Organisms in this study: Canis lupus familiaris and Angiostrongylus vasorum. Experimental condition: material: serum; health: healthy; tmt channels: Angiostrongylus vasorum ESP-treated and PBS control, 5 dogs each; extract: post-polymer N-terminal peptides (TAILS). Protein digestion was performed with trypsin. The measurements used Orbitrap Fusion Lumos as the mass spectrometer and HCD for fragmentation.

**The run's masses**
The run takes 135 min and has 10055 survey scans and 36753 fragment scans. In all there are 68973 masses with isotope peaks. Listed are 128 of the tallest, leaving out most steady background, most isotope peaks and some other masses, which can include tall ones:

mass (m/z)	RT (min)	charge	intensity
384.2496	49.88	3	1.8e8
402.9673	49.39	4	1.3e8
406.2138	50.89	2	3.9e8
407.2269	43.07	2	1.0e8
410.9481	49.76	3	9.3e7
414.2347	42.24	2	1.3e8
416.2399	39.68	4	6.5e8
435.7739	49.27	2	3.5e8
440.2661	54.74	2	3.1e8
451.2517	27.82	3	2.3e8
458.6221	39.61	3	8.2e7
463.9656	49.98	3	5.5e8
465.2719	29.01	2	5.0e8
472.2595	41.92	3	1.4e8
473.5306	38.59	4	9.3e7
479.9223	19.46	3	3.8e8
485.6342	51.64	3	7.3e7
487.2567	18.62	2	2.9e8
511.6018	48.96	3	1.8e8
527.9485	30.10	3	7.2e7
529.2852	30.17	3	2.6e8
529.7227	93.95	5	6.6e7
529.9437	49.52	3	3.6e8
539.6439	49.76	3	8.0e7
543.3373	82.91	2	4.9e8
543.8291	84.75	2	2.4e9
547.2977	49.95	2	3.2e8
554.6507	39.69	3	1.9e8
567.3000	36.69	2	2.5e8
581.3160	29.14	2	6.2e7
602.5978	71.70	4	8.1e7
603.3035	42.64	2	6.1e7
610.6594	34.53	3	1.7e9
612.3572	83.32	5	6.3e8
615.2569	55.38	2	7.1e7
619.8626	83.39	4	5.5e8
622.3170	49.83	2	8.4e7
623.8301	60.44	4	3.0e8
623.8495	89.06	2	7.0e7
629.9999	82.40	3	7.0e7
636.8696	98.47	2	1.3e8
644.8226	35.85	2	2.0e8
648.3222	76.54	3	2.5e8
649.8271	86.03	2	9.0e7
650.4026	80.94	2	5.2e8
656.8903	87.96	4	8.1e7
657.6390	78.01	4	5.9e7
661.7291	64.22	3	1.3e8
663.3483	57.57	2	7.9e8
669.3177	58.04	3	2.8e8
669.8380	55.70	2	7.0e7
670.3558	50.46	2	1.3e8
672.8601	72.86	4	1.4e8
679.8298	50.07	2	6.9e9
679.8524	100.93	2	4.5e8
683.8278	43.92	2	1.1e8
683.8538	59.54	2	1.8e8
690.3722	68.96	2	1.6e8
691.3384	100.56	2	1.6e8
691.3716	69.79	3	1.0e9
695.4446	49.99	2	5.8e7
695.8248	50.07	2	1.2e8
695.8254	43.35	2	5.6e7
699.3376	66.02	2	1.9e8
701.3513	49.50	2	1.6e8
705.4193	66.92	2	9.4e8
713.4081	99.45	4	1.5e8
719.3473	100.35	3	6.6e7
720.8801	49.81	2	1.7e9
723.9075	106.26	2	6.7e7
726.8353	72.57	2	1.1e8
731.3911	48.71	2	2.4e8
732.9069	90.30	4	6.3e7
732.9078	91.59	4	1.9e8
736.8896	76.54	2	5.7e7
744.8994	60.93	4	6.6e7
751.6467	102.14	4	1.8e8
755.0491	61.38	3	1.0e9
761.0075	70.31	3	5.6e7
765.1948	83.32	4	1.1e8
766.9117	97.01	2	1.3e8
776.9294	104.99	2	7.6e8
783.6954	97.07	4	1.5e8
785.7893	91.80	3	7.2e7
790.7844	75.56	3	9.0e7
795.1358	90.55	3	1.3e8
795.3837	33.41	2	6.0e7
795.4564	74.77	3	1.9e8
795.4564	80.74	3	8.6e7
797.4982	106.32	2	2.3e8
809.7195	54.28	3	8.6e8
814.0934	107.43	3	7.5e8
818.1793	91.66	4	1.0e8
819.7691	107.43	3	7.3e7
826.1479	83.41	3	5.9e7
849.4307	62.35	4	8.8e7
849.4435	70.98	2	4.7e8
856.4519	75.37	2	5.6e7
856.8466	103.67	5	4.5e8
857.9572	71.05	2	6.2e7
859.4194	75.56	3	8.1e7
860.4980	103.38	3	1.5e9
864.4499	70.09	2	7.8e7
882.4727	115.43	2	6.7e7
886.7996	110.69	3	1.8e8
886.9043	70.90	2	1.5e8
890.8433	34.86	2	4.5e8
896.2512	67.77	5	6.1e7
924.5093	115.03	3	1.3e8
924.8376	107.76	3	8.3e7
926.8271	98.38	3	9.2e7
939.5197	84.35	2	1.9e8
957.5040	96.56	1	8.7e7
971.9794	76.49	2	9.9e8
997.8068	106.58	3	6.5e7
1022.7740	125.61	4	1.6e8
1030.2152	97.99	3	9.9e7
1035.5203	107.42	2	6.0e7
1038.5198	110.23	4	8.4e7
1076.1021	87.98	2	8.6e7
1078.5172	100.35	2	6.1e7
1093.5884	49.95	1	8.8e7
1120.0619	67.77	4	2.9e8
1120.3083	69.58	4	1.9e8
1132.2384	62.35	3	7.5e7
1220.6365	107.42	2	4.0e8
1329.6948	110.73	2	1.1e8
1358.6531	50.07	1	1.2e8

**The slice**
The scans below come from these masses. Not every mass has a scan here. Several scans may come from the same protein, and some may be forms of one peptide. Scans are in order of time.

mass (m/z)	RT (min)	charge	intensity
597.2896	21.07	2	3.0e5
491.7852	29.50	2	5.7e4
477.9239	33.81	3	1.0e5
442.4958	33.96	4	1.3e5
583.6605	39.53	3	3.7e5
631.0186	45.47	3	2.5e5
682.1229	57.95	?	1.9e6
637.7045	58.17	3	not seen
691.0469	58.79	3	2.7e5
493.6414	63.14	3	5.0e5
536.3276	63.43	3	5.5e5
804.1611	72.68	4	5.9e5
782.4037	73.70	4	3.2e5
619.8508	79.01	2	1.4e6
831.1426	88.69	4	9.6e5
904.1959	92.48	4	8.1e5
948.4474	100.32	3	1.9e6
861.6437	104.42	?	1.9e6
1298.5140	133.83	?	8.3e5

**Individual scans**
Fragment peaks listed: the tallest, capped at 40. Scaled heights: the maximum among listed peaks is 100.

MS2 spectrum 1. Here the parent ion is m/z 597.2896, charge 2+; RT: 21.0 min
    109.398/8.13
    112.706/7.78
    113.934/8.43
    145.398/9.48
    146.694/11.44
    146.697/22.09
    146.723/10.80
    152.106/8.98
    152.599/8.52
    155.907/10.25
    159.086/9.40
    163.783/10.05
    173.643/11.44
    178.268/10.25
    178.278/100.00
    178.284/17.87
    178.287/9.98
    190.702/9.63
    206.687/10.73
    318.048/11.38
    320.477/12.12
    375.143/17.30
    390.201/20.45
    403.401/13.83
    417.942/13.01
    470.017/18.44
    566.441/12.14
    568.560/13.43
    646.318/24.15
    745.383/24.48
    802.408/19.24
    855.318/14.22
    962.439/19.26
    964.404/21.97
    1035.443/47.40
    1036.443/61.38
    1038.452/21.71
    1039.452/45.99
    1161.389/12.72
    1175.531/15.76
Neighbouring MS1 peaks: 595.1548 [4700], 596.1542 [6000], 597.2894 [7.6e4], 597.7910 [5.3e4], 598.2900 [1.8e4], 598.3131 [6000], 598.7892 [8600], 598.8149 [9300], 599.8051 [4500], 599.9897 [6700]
Putative peptide: (+229.16)-C(+57.02)QQVGC(+57.02)GR
Reliability: 95%
Fragment ions: 390.201 b1+ | 646.318 b3+ | 745.383 b4+ | 802.408 b5+ | 962.439 b6+ | 375.143 y3-NH3+

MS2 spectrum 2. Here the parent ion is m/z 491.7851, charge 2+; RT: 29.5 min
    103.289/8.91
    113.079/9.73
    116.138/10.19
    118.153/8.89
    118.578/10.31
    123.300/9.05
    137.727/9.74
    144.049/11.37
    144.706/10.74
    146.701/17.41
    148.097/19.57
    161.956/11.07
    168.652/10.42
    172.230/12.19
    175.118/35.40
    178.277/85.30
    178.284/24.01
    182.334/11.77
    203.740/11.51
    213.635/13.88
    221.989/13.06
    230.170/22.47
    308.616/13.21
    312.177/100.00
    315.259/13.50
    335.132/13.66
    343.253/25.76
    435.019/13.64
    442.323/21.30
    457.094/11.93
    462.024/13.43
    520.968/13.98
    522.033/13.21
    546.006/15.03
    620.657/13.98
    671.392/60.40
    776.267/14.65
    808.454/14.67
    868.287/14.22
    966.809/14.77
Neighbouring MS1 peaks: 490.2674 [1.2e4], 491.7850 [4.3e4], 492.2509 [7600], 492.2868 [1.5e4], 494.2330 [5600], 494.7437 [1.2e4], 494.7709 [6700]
Putative peptide: (+229.16)-LVGGDHR
Reliability: 90%
Fragment ions: 175.118 y1+ | 312.177 y2+ | 343.253 b1+ | 442.323 b2+ | 671.392 b5+ | 808.454 b6+ | 315.259 a1+ | 230.170 cleaved tag

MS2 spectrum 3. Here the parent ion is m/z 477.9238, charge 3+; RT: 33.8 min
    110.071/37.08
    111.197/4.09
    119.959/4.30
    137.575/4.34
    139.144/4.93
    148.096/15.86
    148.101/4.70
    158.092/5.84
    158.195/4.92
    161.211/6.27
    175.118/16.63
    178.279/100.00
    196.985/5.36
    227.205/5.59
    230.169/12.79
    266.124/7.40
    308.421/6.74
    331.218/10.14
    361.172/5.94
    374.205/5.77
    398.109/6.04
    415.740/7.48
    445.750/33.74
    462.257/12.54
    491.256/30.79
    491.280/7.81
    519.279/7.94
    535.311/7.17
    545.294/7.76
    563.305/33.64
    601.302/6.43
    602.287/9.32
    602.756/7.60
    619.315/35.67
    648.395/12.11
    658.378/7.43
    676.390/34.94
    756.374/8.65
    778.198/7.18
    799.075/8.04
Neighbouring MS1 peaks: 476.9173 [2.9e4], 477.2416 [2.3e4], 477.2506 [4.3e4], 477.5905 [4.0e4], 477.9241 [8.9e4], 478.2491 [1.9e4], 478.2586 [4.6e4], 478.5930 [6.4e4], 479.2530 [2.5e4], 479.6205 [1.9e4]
Putative peptide: (+229.16)-TMTLHQGGTTR
Reliability: 99%
Fragment ions: 175.118 y1+ | 491.256 y5+ | 619.315 y6+ | 756.374 y7+ | 331.218 b1+ | 462.257 b2+ | 563.305 b3+ | 676.390 b4+ | 158.092 y1-NH3+ | 601.302 y6-H2O+ | 602.287 y6-NH3+ | 545.294 b3-H2O+ | 658.378 b4-H2O+ | 535.311 a3+ | 648.395 a4+ | 266.124 internal-HQ | 110.071 immonium H | 230.169 cleaved tag

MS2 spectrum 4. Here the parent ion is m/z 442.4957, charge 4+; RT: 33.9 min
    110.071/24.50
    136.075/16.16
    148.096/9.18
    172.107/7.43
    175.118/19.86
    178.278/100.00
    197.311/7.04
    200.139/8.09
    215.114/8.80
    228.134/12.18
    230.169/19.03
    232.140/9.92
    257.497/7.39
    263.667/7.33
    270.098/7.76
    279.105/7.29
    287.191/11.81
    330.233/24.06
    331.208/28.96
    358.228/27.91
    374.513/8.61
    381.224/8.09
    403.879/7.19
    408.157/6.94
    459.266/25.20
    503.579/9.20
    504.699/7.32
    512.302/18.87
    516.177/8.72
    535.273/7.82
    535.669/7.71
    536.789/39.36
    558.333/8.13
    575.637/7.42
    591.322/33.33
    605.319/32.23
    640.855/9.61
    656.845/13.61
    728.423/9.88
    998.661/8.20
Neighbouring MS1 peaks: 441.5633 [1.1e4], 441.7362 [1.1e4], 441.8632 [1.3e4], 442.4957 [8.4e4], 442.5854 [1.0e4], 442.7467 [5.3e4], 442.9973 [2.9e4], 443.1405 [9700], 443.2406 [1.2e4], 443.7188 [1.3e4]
Putative peptide: (+229.16)-GAPGYSRPGHVQVGR
Reliability: 99%
Fragment ions: 175.118 y1+ | 232.140 y2+ | 331.208 y3+ | 459.266 y4+ | 558.333 y5+ | 656.845 y12++ | 287.191 b1+ | 358.228 b2+ | 512.302 b4+ | 536.789 b9++ | 605.319 b10++ | 403.879 b10+++ | 215.114 y2-NH3+ | 330.233 a2+ | 200.139 internal-VQ-CO | 228.134 internal-VQ | 110.071 immonium H | 136.075 immonium Y | 230.169 cleaved tag

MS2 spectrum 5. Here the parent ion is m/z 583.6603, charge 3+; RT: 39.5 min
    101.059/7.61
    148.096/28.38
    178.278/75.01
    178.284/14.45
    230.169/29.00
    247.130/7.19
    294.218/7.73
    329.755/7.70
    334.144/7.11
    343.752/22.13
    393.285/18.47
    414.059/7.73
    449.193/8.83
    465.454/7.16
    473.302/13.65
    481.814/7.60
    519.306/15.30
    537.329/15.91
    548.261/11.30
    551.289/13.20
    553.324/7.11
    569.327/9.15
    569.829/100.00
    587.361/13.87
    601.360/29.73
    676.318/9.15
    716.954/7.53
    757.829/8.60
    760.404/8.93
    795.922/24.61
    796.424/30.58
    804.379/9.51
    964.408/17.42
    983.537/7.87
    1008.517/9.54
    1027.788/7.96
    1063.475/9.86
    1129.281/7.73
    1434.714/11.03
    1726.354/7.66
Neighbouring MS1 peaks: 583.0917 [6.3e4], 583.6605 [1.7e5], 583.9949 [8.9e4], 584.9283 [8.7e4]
Putative peptide: (+229.16)-K(+229.16)VVC(+57.02)QQVGC(+57.02)GR
Reliability: 99%
Fragment ions: 449.193 y4+ | 548.261 y5+ | 676.318 y6+ | 804.379 y7+ | 964.408 y8+ | 1063.475 y9+ | 294.218 b1++ | 343.752 b2++ | 393.285 b3++ | 473.302 b4++ | 537.329 b5++ | 601.360 b6++ | 230.169 cleaved tag

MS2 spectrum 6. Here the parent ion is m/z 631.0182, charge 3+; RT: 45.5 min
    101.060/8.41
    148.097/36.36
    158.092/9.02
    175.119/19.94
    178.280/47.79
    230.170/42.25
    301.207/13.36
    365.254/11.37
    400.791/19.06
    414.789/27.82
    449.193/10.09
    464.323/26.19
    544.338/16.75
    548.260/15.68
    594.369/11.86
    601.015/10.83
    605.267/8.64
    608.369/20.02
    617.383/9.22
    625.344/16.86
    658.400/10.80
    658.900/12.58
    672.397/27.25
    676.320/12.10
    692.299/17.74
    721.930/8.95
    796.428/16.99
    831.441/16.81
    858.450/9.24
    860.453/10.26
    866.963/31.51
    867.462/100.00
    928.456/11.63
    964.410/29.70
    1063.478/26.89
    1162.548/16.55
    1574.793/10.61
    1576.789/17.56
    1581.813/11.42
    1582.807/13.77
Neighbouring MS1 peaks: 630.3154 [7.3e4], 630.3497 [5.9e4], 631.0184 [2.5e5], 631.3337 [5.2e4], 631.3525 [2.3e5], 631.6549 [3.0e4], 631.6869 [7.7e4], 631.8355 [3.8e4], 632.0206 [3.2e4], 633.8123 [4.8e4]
Relative to scan 5, the neutral mass is about 142.07 Da heavier. Recurring here: scan 5's y4+, y5+, y6+, y8+ and y9+. Shifted by that mass, divided by the ion's charge: scan 5's b1++ to 365.254 (b3++ here), b2++ to 414.789 (b4++ here), b3++ to 464.323 (b5++ here), b4++ to 544.338 (b6++ here), b5++ to 608.369 (b7++ here).
Putative peptide: (+229.16)-AAK(+229.16)VVC(+57.02)QQVGC(+57.02)GR
Reliability: 99%
Fragment ions: 175.119 y1+ | 449.193 y4+ | 548.260 y5+ | 676.320 y6+ | 964.410 y8+ | 1063.478 y9+ | 1162.548 y10+ | 301.207 b1+ | 365.254 b3++ | 414.789 b4++ | 464.323 b5++ | 544.338 b6++ | 608.369 b7++ | 672.397 b8++ | 721.930 b9++ | 158.092 y1-NH3+ | 625.344 prec-NH3+++ | 230.170 cleaved tag

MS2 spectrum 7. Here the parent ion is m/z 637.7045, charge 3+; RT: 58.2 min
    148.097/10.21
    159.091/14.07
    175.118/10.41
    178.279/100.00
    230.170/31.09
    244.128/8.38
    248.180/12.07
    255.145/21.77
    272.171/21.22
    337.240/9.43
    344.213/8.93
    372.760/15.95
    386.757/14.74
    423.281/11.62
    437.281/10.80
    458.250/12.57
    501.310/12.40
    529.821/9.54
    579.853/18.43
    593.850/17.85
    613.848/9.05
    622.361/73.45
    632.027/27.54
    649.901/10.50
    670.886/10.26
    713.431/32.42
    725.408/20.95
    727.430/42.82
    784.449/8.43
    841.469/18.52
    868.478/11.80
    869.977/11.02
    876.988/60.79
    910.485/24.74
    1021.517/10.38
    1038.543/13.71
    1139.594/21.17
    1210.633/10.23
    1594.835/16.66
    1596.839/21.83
Putative peptide: (+229.16)-NK(+229.16)ATQGQGPIWPR
Reliability: 99%
Fragment ions: 175.118 y1+ | 272.171 y2+ | 458.250 y3+ | 725.408 y6+ | 910.485 y8+ | 1038.543 y9+ | 1139.594 y10+ | 1210.633 y11+ | 784.449 y12++ | 344.213 b1+ | 386.757 b3++ | 437.281 b4++ | 501.310 b5++ | 529.821 b6++ | 593.850 b7++ | 622.361 b8++ | 670.886 b9++ | 727.430 b10++ | 255.145 y2-NH3+ | 1021.517 y9-NH3+ | 613.848 b8-NH3++ | 632.027 prec-NH3+++ | 159.091 immonium W | 230.170 cleaved tag

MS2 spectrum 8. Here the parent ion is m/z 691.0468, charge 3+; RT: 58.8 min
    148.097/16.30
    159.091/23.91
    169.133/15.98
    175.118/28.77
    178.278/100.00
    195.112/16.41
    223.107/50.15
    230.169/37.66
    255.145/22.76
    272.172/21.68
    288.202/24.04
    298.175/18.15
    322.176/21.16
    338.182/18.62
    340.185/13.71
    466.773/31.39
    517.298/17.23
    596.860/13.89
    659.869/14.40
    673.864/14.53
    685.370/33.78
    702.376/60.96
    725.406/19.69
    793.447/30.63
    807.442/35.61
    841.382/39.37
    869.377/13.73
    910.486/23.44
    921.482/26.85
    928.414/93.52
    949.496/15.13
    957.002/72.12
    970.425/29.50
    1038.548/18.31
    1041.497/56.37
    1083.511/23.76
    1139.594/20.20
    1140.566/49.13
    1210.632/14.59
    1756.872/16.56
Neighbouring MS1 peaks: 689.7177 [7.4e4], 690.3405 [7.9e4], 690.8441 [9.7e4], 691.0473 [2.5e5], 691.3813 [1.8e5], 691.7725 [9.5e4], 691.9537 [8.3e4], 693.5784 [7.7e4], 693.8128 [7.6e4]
Compared with scan 7, the neutral mass is about 160.03 Da heavier. Recurring here: that scan's y1+, y2+, y6+, y8+, y9+, y10+ and y11+. Shifted by that mass, divided by the ion's charge: that scan's b3++ to 466.773 (b4++ here), b4++ to 517.298 (b5++ here), b7++ to 673.864 (b8++ here), b8++ to 702.376 (b9++ here), b10++ to 807.442 (b11++ here).
Putative peptide: (+229.16)-C(+57.02)NK(+229.16)ATQGQGPIWPR
Reliability: 99%
Fragment ions: 175.118 y1+ | 272.172 y2+ | 725.406 y6+ | 910.486 y8+ | 1038.548 y9+ | 1139.594 y10+ | 1210.632 y11+ | 466.773 b4++ | 517.298 b5++ | 673.864 b8++ | 702.376 b9++ | 807.442 b11++ | 255.145 y2-NH3+ | 685.370 prec-NH3+++ | 159.091 immonium W | 230.169 cleaved tag

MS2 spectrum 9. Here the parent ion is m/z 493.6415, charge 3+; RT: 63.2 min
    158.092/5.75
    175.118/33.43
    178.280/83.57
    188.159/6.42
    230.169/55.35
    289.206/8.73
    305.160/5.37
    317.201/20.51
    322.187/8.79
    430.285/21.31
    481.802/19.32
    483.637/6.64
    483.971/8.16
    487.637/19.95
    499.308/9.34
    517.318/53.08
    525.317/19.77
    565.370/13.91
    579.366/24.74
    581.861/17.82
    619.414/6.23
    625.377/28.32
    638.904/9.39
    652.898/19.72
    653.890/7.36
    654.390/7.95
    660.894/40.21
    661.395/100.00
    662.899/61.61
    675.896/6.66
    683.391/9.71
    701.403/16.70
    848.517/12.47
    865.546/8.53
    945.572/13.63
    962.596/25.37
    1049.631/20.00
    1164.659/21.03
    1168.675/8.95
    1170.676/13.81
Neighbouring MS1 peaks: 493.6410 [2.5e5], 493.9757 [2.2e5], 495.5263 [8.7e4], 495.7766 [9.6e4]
Putative peptide: (+229.16)-SLSPSVK(+229.16)FR
Reliability: 99%
Fragment ions: 175.118 y1+ | 322.187 y2+ | 865.546 y5+ | 962.596 y6+ | 481.802 y6++ | 1049.631 y7+ | 525.317 y7++ | 581.861 y8++ | 317.201 b1+ | 430.285 b2+ | 517.318 b3+ | 701.403 b5+ | 579.366 b7++ | 652.898 b8++ | 158.092 y1-NH3+ | 305.160 y2-NH3+ | 848.517 y5-NH3+ | 945.572 y6-NH3+ | 499.308 b3-H2O+ | 683.391 b5-H2O+ | 289.206 a1+ | 487.637 prec-H2O+++ | 230.169 cleaved tag

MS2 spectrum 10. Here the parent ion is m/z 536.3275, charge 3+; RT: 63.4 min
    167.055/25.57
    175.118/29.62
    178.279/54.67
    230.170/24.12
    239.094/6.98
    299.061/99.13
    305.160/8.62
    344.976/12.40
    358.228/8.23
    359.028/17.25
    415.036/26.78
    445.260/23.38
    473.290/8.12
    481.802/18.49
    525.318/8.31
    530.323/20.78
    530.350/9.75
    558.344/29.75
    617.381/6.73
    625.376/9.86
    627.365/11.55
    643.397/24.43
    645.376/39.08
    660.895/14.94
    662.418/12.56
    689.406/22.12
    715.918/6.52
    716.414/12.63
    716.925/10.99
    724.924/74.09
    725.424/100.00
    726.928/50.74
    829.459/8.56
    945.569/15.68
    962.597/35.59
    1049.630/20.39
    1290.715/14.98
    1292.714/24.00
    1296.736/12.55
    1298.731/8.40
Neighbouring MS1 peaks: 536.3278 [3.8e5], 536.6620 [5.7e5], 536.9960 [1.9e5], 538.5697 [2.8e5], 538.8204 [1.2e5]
Relative to scan 9, this peptide measures about 128.06 Da heavier. Recurring here: scan 9's y1+, y6+, y6++, y7+ and y7++. Shifted by that mass, divided by the ion's charge: scan 9's b1+ to 445.260 (b3+ here), b2+ to 558.344 (b4+ here), b3+ to 645.376 (b5+ here), b5+ to 829.459 (b7+ here), b7++ to 643.397 (b9++ here).
Putative peptide: (+229.16)-GASLSPSVK(+229.16)FR
Reliability: 99%
Fragment ions: 175.118 y1+ | 962.597 y6+ | 481.802 y6++ | 1049.630 y7+ | 525.318 y7++ | 625.376 y9++ | 660.895 y10++ | 358.228 b2+ | 445.260 b3+ | 558.344 b4+ | 645.376 b5+ | 829.459 b7+ | 643.397 b9++ | 716.925 b10++ | 305.160 y2-NH3+ | 662.418 y3-NH3+ | 945.569 y6-NH3+ | 473.290 y6-NH3++ | 627.365 b5-H2O+ | 530.350 a4+ | 617.381 a5+ | 530.323 prec-H2O+++ | 230.170 cleaved tag

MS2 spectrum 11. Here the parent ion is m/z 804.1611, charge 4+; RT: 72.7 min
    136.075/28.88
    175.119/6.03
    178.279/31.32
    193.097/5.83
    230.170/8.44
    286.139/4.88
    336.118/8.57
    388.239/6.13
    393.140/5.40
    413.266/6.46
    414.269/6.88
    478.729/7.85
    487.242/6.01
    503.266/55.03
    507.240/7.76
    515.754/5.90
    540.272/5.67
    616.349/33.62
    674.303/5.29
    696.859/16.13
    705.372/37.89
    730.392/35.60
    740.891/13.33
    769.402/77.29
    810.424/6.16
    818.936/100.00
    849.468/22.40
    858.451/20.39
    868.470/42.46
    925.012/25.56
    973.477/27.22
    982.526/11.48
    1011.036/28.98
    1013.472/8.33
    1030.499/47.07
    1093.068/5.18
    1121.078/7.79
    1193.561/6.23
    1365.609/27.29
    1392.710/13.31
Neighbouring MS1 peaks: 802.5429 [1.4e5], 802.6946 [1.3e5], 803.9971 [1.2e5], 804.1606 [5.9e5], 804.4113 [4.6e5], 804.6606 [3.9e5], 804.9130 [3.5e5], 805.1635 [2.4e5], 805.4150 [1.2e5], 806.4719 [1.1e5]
Putative peptide: (+229.16)-SADLNQDGYGDLVVGAPGYSRPGHVQVGR
Reliability: 99%
Fragment ions: 175.119 y1+ | 849.468 y8+ | 705.372 y13++ | 740.891 y14++ | 769.402 y15++ | 818.936 y16++ | 868.470 y17++ | 925.012 y18++ | 982.526 y19++ | 1011.036 y20++ | 1121.078 y22++ | 388.239 b2+ | 503.266 b3+ | 616.349 b4+ | 730.392 b5+ | 858.451 b6+ | 973.477 b7+ | 1030.499 b8+ | 1193.561 b9+ | 1365.609 b11+ | 1392.710 y13-NH3+ | 696.859 y13-NH3++ | 810.424 y16-NH3++ | 1013.472 b8-NH3+ | 286.139 internal-GDL | 336.118 internal-DGY | 393.140 internal-DGYG | 136.075 immonium Y | 230.170 cleaved tag

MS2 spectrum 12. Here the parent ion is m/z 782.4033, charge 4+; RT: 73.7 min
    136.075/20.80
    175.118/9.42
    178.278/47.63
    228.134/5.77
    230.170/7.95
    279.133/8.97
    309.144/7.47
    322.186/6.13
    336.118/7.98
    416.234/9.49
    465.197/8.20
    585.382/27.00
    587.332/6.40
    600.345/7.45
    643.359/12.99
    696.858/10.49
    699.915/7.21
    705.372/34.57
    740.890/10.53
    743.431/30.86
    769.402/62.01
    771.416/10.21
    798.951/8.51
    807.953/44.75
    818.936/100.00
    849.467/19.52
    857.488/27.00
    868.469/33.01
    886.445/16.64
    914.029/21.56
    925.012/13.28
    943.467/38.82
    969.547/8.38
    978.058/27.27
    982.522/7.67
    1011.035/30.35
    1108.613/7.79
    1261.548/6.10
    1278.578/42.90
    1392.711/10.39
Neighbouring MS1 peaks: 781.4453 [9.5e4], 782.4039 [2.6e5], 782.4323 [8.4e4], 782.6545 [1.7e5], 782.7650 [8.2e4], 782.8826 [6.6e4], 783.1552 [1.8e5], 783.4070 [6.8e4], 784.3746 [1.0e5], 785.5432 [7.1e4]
Against scan 11, the neutral mass is about 87.03 Da lighter. Recurring here: scan 11's y13++, y14++, y15++, y16++, y17++, y18++, y19++ and y20++. Moved by the same mass: scan 11's b3+ to 416.234 (b2+ here), b5+ to 643.359 (b4+ here), b6+ to 771.416 (b5+ here), b7+ to 886.445 (b6+ here), b8+ to 943.467 (b7+ here).
Putative peptide: (+229.16)-ADLNQDGYGDLVVGAPGYSRPGHVQVGR
Reliability: 99%
Fragment ions: 175.118 y1+ | 849.467 y8+ | 705.372 y13++ | 740.890 y14++ | 769.402 y15++ | 818.936 y16++ | 868.469 y17++ | 925.012 y18++ | 982.522 y19++ | 1011.035 y20++ | 416.234 b2+ | 643.359 b4+ | 771.416 b5+ | 886.445 b6+ | 943.467 b7+ | 1278.578 b10+ | 1392.711 y13-NH3+ | 696.858 y13-NH3++ | 1261.548 b10-NH3+ | 228.134 internal-LN | 336.118 internal-DGY | 136.075 immonium Y | 230.170 cleaved tag

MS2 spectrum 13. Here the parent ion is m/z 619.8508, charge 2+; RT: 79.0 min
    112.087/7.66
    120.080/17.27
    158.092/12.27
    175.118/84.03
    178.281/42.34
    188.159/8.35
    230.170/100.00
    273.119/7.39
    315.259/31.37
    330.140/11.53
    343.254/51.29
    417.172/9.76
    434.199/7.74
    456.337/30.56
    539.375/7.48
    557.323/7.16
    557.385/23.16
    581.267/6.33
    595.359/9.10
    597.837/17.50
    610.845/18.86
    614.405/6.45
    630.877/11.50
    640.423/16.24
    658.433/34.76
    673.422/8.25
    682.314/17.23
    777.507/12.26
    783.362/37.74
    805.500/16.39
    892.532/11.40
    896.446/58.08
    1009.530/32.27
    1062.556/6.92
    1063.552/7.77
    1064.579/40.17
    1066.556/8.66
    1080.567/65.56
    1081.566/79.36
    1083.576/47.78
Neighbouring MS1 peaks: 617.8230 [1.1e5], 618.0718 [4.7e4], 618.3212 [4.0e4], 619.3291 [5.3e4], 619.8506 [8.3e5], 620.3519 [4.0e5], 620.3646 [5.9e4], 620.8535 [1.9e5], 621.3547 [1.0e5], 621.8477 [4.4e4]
Putative peptide: (+229.16)-LLTTFSGDR
Reliability: 99%
Fragment ions: 175.118 y1+ | 434.199 y4+ | 581.267 y5+ | 682.314 y6+ | 783.362 y7+ | 896.446 y8+ | 343.254 b1+ | 456.337 b2+ | 557.385 b3+ | 658.433 b4+ | 805.500 b5+ | 892.532 b6+ | 1064.579 b8+ | 158.092 y1-NH3+ | 273.119 y2-NH3+ | 330.140 y3-NH3+ | 417.172 y4-NH3+ | 539.375 b3-H2O+ | 640.423 b4-H2O+ | 315.259 a1+ | 777.507 a5+ | 610.845 prec-H2O++ | 112.087 immonium R-NH3 | 120.080 immonium F | 230.170 cleaved tag

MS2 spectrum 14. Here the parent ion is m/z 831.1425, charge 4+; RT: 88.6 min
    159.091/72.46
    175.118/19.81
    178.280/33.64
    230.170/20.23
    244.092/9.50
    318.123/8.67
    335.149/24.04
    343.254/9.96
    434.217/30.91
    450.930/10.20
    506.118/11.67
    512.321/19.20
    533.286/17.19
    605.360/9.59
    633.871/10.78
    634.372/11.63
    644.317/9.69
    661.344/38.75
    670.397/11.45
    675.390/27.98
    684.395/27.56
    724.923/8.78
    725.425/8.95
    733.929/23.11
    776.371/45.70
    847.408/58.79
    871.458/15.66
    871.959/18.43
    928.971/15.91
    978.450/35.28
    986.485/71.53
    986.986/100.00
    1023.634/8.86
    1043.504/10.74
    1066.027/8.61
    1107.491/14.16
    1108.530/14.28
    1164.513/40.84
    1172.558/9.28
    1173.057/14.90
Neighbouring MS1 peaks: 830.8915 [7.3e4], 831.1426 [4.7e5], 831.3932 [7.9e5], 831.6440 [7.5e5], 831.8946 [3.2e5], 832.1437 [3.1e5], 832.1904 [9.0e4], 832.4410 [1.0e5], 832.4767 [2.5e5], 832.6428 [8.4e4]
Putative peptide: (+229.16)-LHK(+229.16)GEWGTVC(+57.02)DDDWGEMADQVVC(+57.02)R
Reliability: 99%
Fragment ions: 175.118 y1+ | 335.149 y2+ | 434.217 y3+ | 533.286 y4+ | 661.344 y5+ | 776.371 y6+ | 847.408 y7+ | 978.450 y8+ | 1107.491 y9+ | 1164.513 y10+ | 343.254 b1+ | 1023.634 b5+ | 512.321 b5++ | 605.360 b6++ | 633.871 b7++ | 684.395 b8++ | 733.929 b9++ | 871.458 b11++ | 928.971 b12++ | 986.485 b13++ | 1172.558 b16++ | 318.123 y2-NH3+ | 644.317 y5-NH3+ | 675.390 b8-H2O++ | 724.923 b9-H2O++ | 244.092 internal-DQ | 506.118 internal-C(+57.02)DDD | 159.091 immonium W | 230.170 cleaved tag | 634.372 b7++ isotope | 725.425 b9-H2O++ isotope | 871.959 b11++ isotope | 986.986 b13++ isotope | 1173.057 b16++ isotope

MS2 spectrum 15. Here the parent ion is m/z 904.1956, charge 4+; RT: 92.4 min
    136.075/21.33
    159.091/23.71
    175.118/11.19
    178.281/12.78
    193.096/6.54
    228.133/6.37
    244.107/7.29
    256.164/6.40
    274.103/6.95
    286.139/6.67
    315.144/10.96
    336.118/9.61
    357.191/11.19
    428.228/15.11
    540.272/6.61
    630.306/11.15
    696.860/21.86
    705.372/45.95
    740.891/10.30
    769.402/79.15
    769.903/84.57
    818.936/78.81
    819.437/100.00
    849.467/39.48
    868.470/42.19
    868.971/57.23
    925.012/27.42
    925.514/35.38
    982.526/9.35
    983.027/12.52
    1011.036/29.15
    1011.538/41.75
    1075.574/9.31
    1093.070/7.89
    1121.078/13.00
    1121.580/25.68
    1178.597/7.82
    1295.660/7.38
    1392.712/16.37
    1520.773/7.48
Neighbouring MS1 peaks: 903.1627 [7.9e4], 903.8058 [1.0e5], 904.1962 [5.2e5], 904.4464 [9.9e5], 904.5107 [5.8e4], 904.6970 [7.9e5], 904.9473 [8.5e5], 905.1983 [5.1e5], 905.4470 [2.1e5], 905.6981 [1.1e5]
Against scan 11, the neutral mass is about 400.14 Da heavier. The peaks in common include scan 11's y14++, y15++, y16++, y17++, y18++, y19++, y20++ and y22++.
Putative peptide: LGWAMASADLNQDGYGDLVVGAPGYSRPGHVQVGR
Reliability: 90%
Fragment ions: 175.118 y1+ | 849.467 y8+ | 705.372 y13++ | 740.891 y14++ | 769.402 y15++ | 818.936 y16++ | 868.470 y17++ | 925.012 y18++ | 982.526 y19++ | 1011.036 y20++ | 1121.078 y22++ | 1178.597 y23++ | 357.191 b3+ | 428.228 b4+ | 630.306 b6+ | 1075.574 y10-NH3+ | 1295.660 y12-NH3+ | 1392.712 y13-NH3+ | 696.860 y13-NH3++ | 1520.773 y15-NH3+ | 228.133 internal-LN | 244.107 internal-GW | 256.164 internal-VVG | 274.103 internal-SAD | 286.139 internal-GDL | 315.144 internal-GWA | 336.118 internal-DGY | 136.075 immonium Y | 159.091 immonium W | 769.903 y15++ isotope | 819.437 y16++ isotope | 868.971 y17++ isotope | 925.514 y18++ isotope | 983.027 y19++ isotope | 1011.538 y20++ isotope | 1121.580 y22++ isotope

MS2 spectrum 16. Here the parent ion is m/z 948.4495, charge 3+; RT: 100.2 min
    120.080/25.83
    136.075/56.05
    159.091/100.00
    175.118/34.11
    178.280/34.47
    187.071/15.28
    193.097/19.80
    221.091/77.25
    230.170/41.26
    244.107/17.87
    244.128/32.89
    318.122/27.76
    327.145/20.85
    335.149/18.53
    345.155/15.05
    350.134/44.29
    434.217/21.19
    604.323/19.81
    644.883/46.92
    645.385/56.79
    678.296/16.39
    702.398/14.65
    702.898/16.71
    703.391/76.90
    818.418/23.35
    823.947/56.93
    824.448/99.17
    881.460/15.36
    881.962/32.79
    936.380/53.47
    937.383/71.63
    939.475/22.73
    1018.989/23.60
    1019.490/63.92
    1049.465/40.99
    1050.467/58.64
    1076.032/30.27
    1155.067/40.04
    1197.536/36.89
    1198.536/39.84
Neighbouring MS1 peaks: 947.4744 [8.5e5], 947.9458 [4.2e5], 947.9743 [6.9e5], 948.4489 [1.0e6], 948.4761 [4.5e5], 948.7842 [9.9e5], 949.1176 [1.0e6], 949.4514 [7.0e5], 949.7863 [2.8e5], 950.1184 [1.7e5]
Putative peptide: YGEWGTIC(+57.02)DDGWDIK(+229.16)DVAVVC(+57.02)R
Reliability: 99%
Fragment ions: 175.118 y1+ | 335.149 y2+ | 434.217 y3+ | 604.323 y5+ | 703.391 y6+ | 818.418 y7+ | 644.883 y9++ | 702.398 y10++ | 823.947 y12++ | 881.460 y13++ | 1018.989 y15++ | 221.091 b2+ | 350.134 b3+ | 318.122 y2-NH3+ | 193.097 a2+ | 187.071 internal-GE | 244.107 internal-WG | 327.145 internal-WGT-H2O | 345.155 internal-WGT | 136.075 immonium Y | 159.091 immonium W | 230.170 cleaved tag | 645.385 y9++ isotope | 702.898 y10++ isotope | 824.448 y12++ isotope

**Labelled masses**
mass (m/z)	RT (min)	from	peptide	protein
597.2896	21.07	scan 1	(+229.16)-C(+57.02)QQVGC(+57.02)GR	CD5L
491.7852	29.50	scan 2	(+229.16)-LVGGDHR	CD5L
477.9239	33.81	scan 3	(+229.16)-TMTLHQGGTTR	GPLD1
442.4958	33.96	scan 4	(+229.16)-GAPGYSRPGHVQVGR	GPLD1
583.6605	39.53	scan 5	(+229.16)-K(+229.16)VVC(+57.02)QQVGC(+57.02)GR	CD5L
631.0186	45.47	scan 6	(+229.16)-AAK(+229.16)VVC(+57.02)QQVGC(+57.02)GR	CD5L
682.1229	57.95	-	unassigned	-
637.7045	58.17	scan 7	(+229.16)-NK(+229.16)ATQGQGPIWPR	CD5L
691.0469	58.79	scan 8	(+229.16)-C(+57.02)NK(+229.16)ATQGQGPIWPR	CD5L
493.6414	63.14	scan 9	(+229.16)-SLSPSVK(+229.16)FR	CD5L
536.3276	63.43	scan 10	(+229.16)-GASLSPSVK(+229.16)FR	CD5L
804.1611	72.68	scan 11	(+229.16)-SADLNQDGYGDLVVGAPGYSRPGHVQVGR	GPLD1
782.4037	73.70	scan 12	(+229.16)-ADLNQDGYGDLVVGAPGYSRPGHVQVGR	GPLD1
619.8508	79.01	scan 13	(+229.16)-LLTTFSGDR	GPLD1
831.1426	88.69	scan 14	(+229.16)-LHK(+229.16)GEWGTVC(+57.02)DDDWGEMADQVVC(+57.02)R	CD5L
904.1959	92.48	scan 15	LGWAMASADLNQDGYGDLVVGAPGYSRPGHVQVGR	GPLD1
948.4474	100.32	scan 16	YGEWGTIC(+57.02)DDGWDIK(+229.16)DVAVVC(+57.02)R	CD5L
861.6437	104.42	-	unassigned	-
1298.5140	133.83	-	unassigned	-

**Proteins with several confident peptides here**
- Scans 1, 2, 5, 6, 7, 8, 9, 10, 14 and 16: 10 peptides of Apoptosis inhibitor of macrophage (CD5L, W8VYQ1, Canis lupus). These scans cover residues 26-32, 42-63, 163-175, 183-196, 252-275 and 280-290 of its 340 residues.
- Scans 3, 4, 11, 12, 13 and 15: 6 peptides of Phosphatidylinositol-glycan-specific phospholipase D (GPLD1, A0A8P0PCS1, Canis lupus). These scans cover residues 383-417, 685-695 and 707-715 of its 842 residues.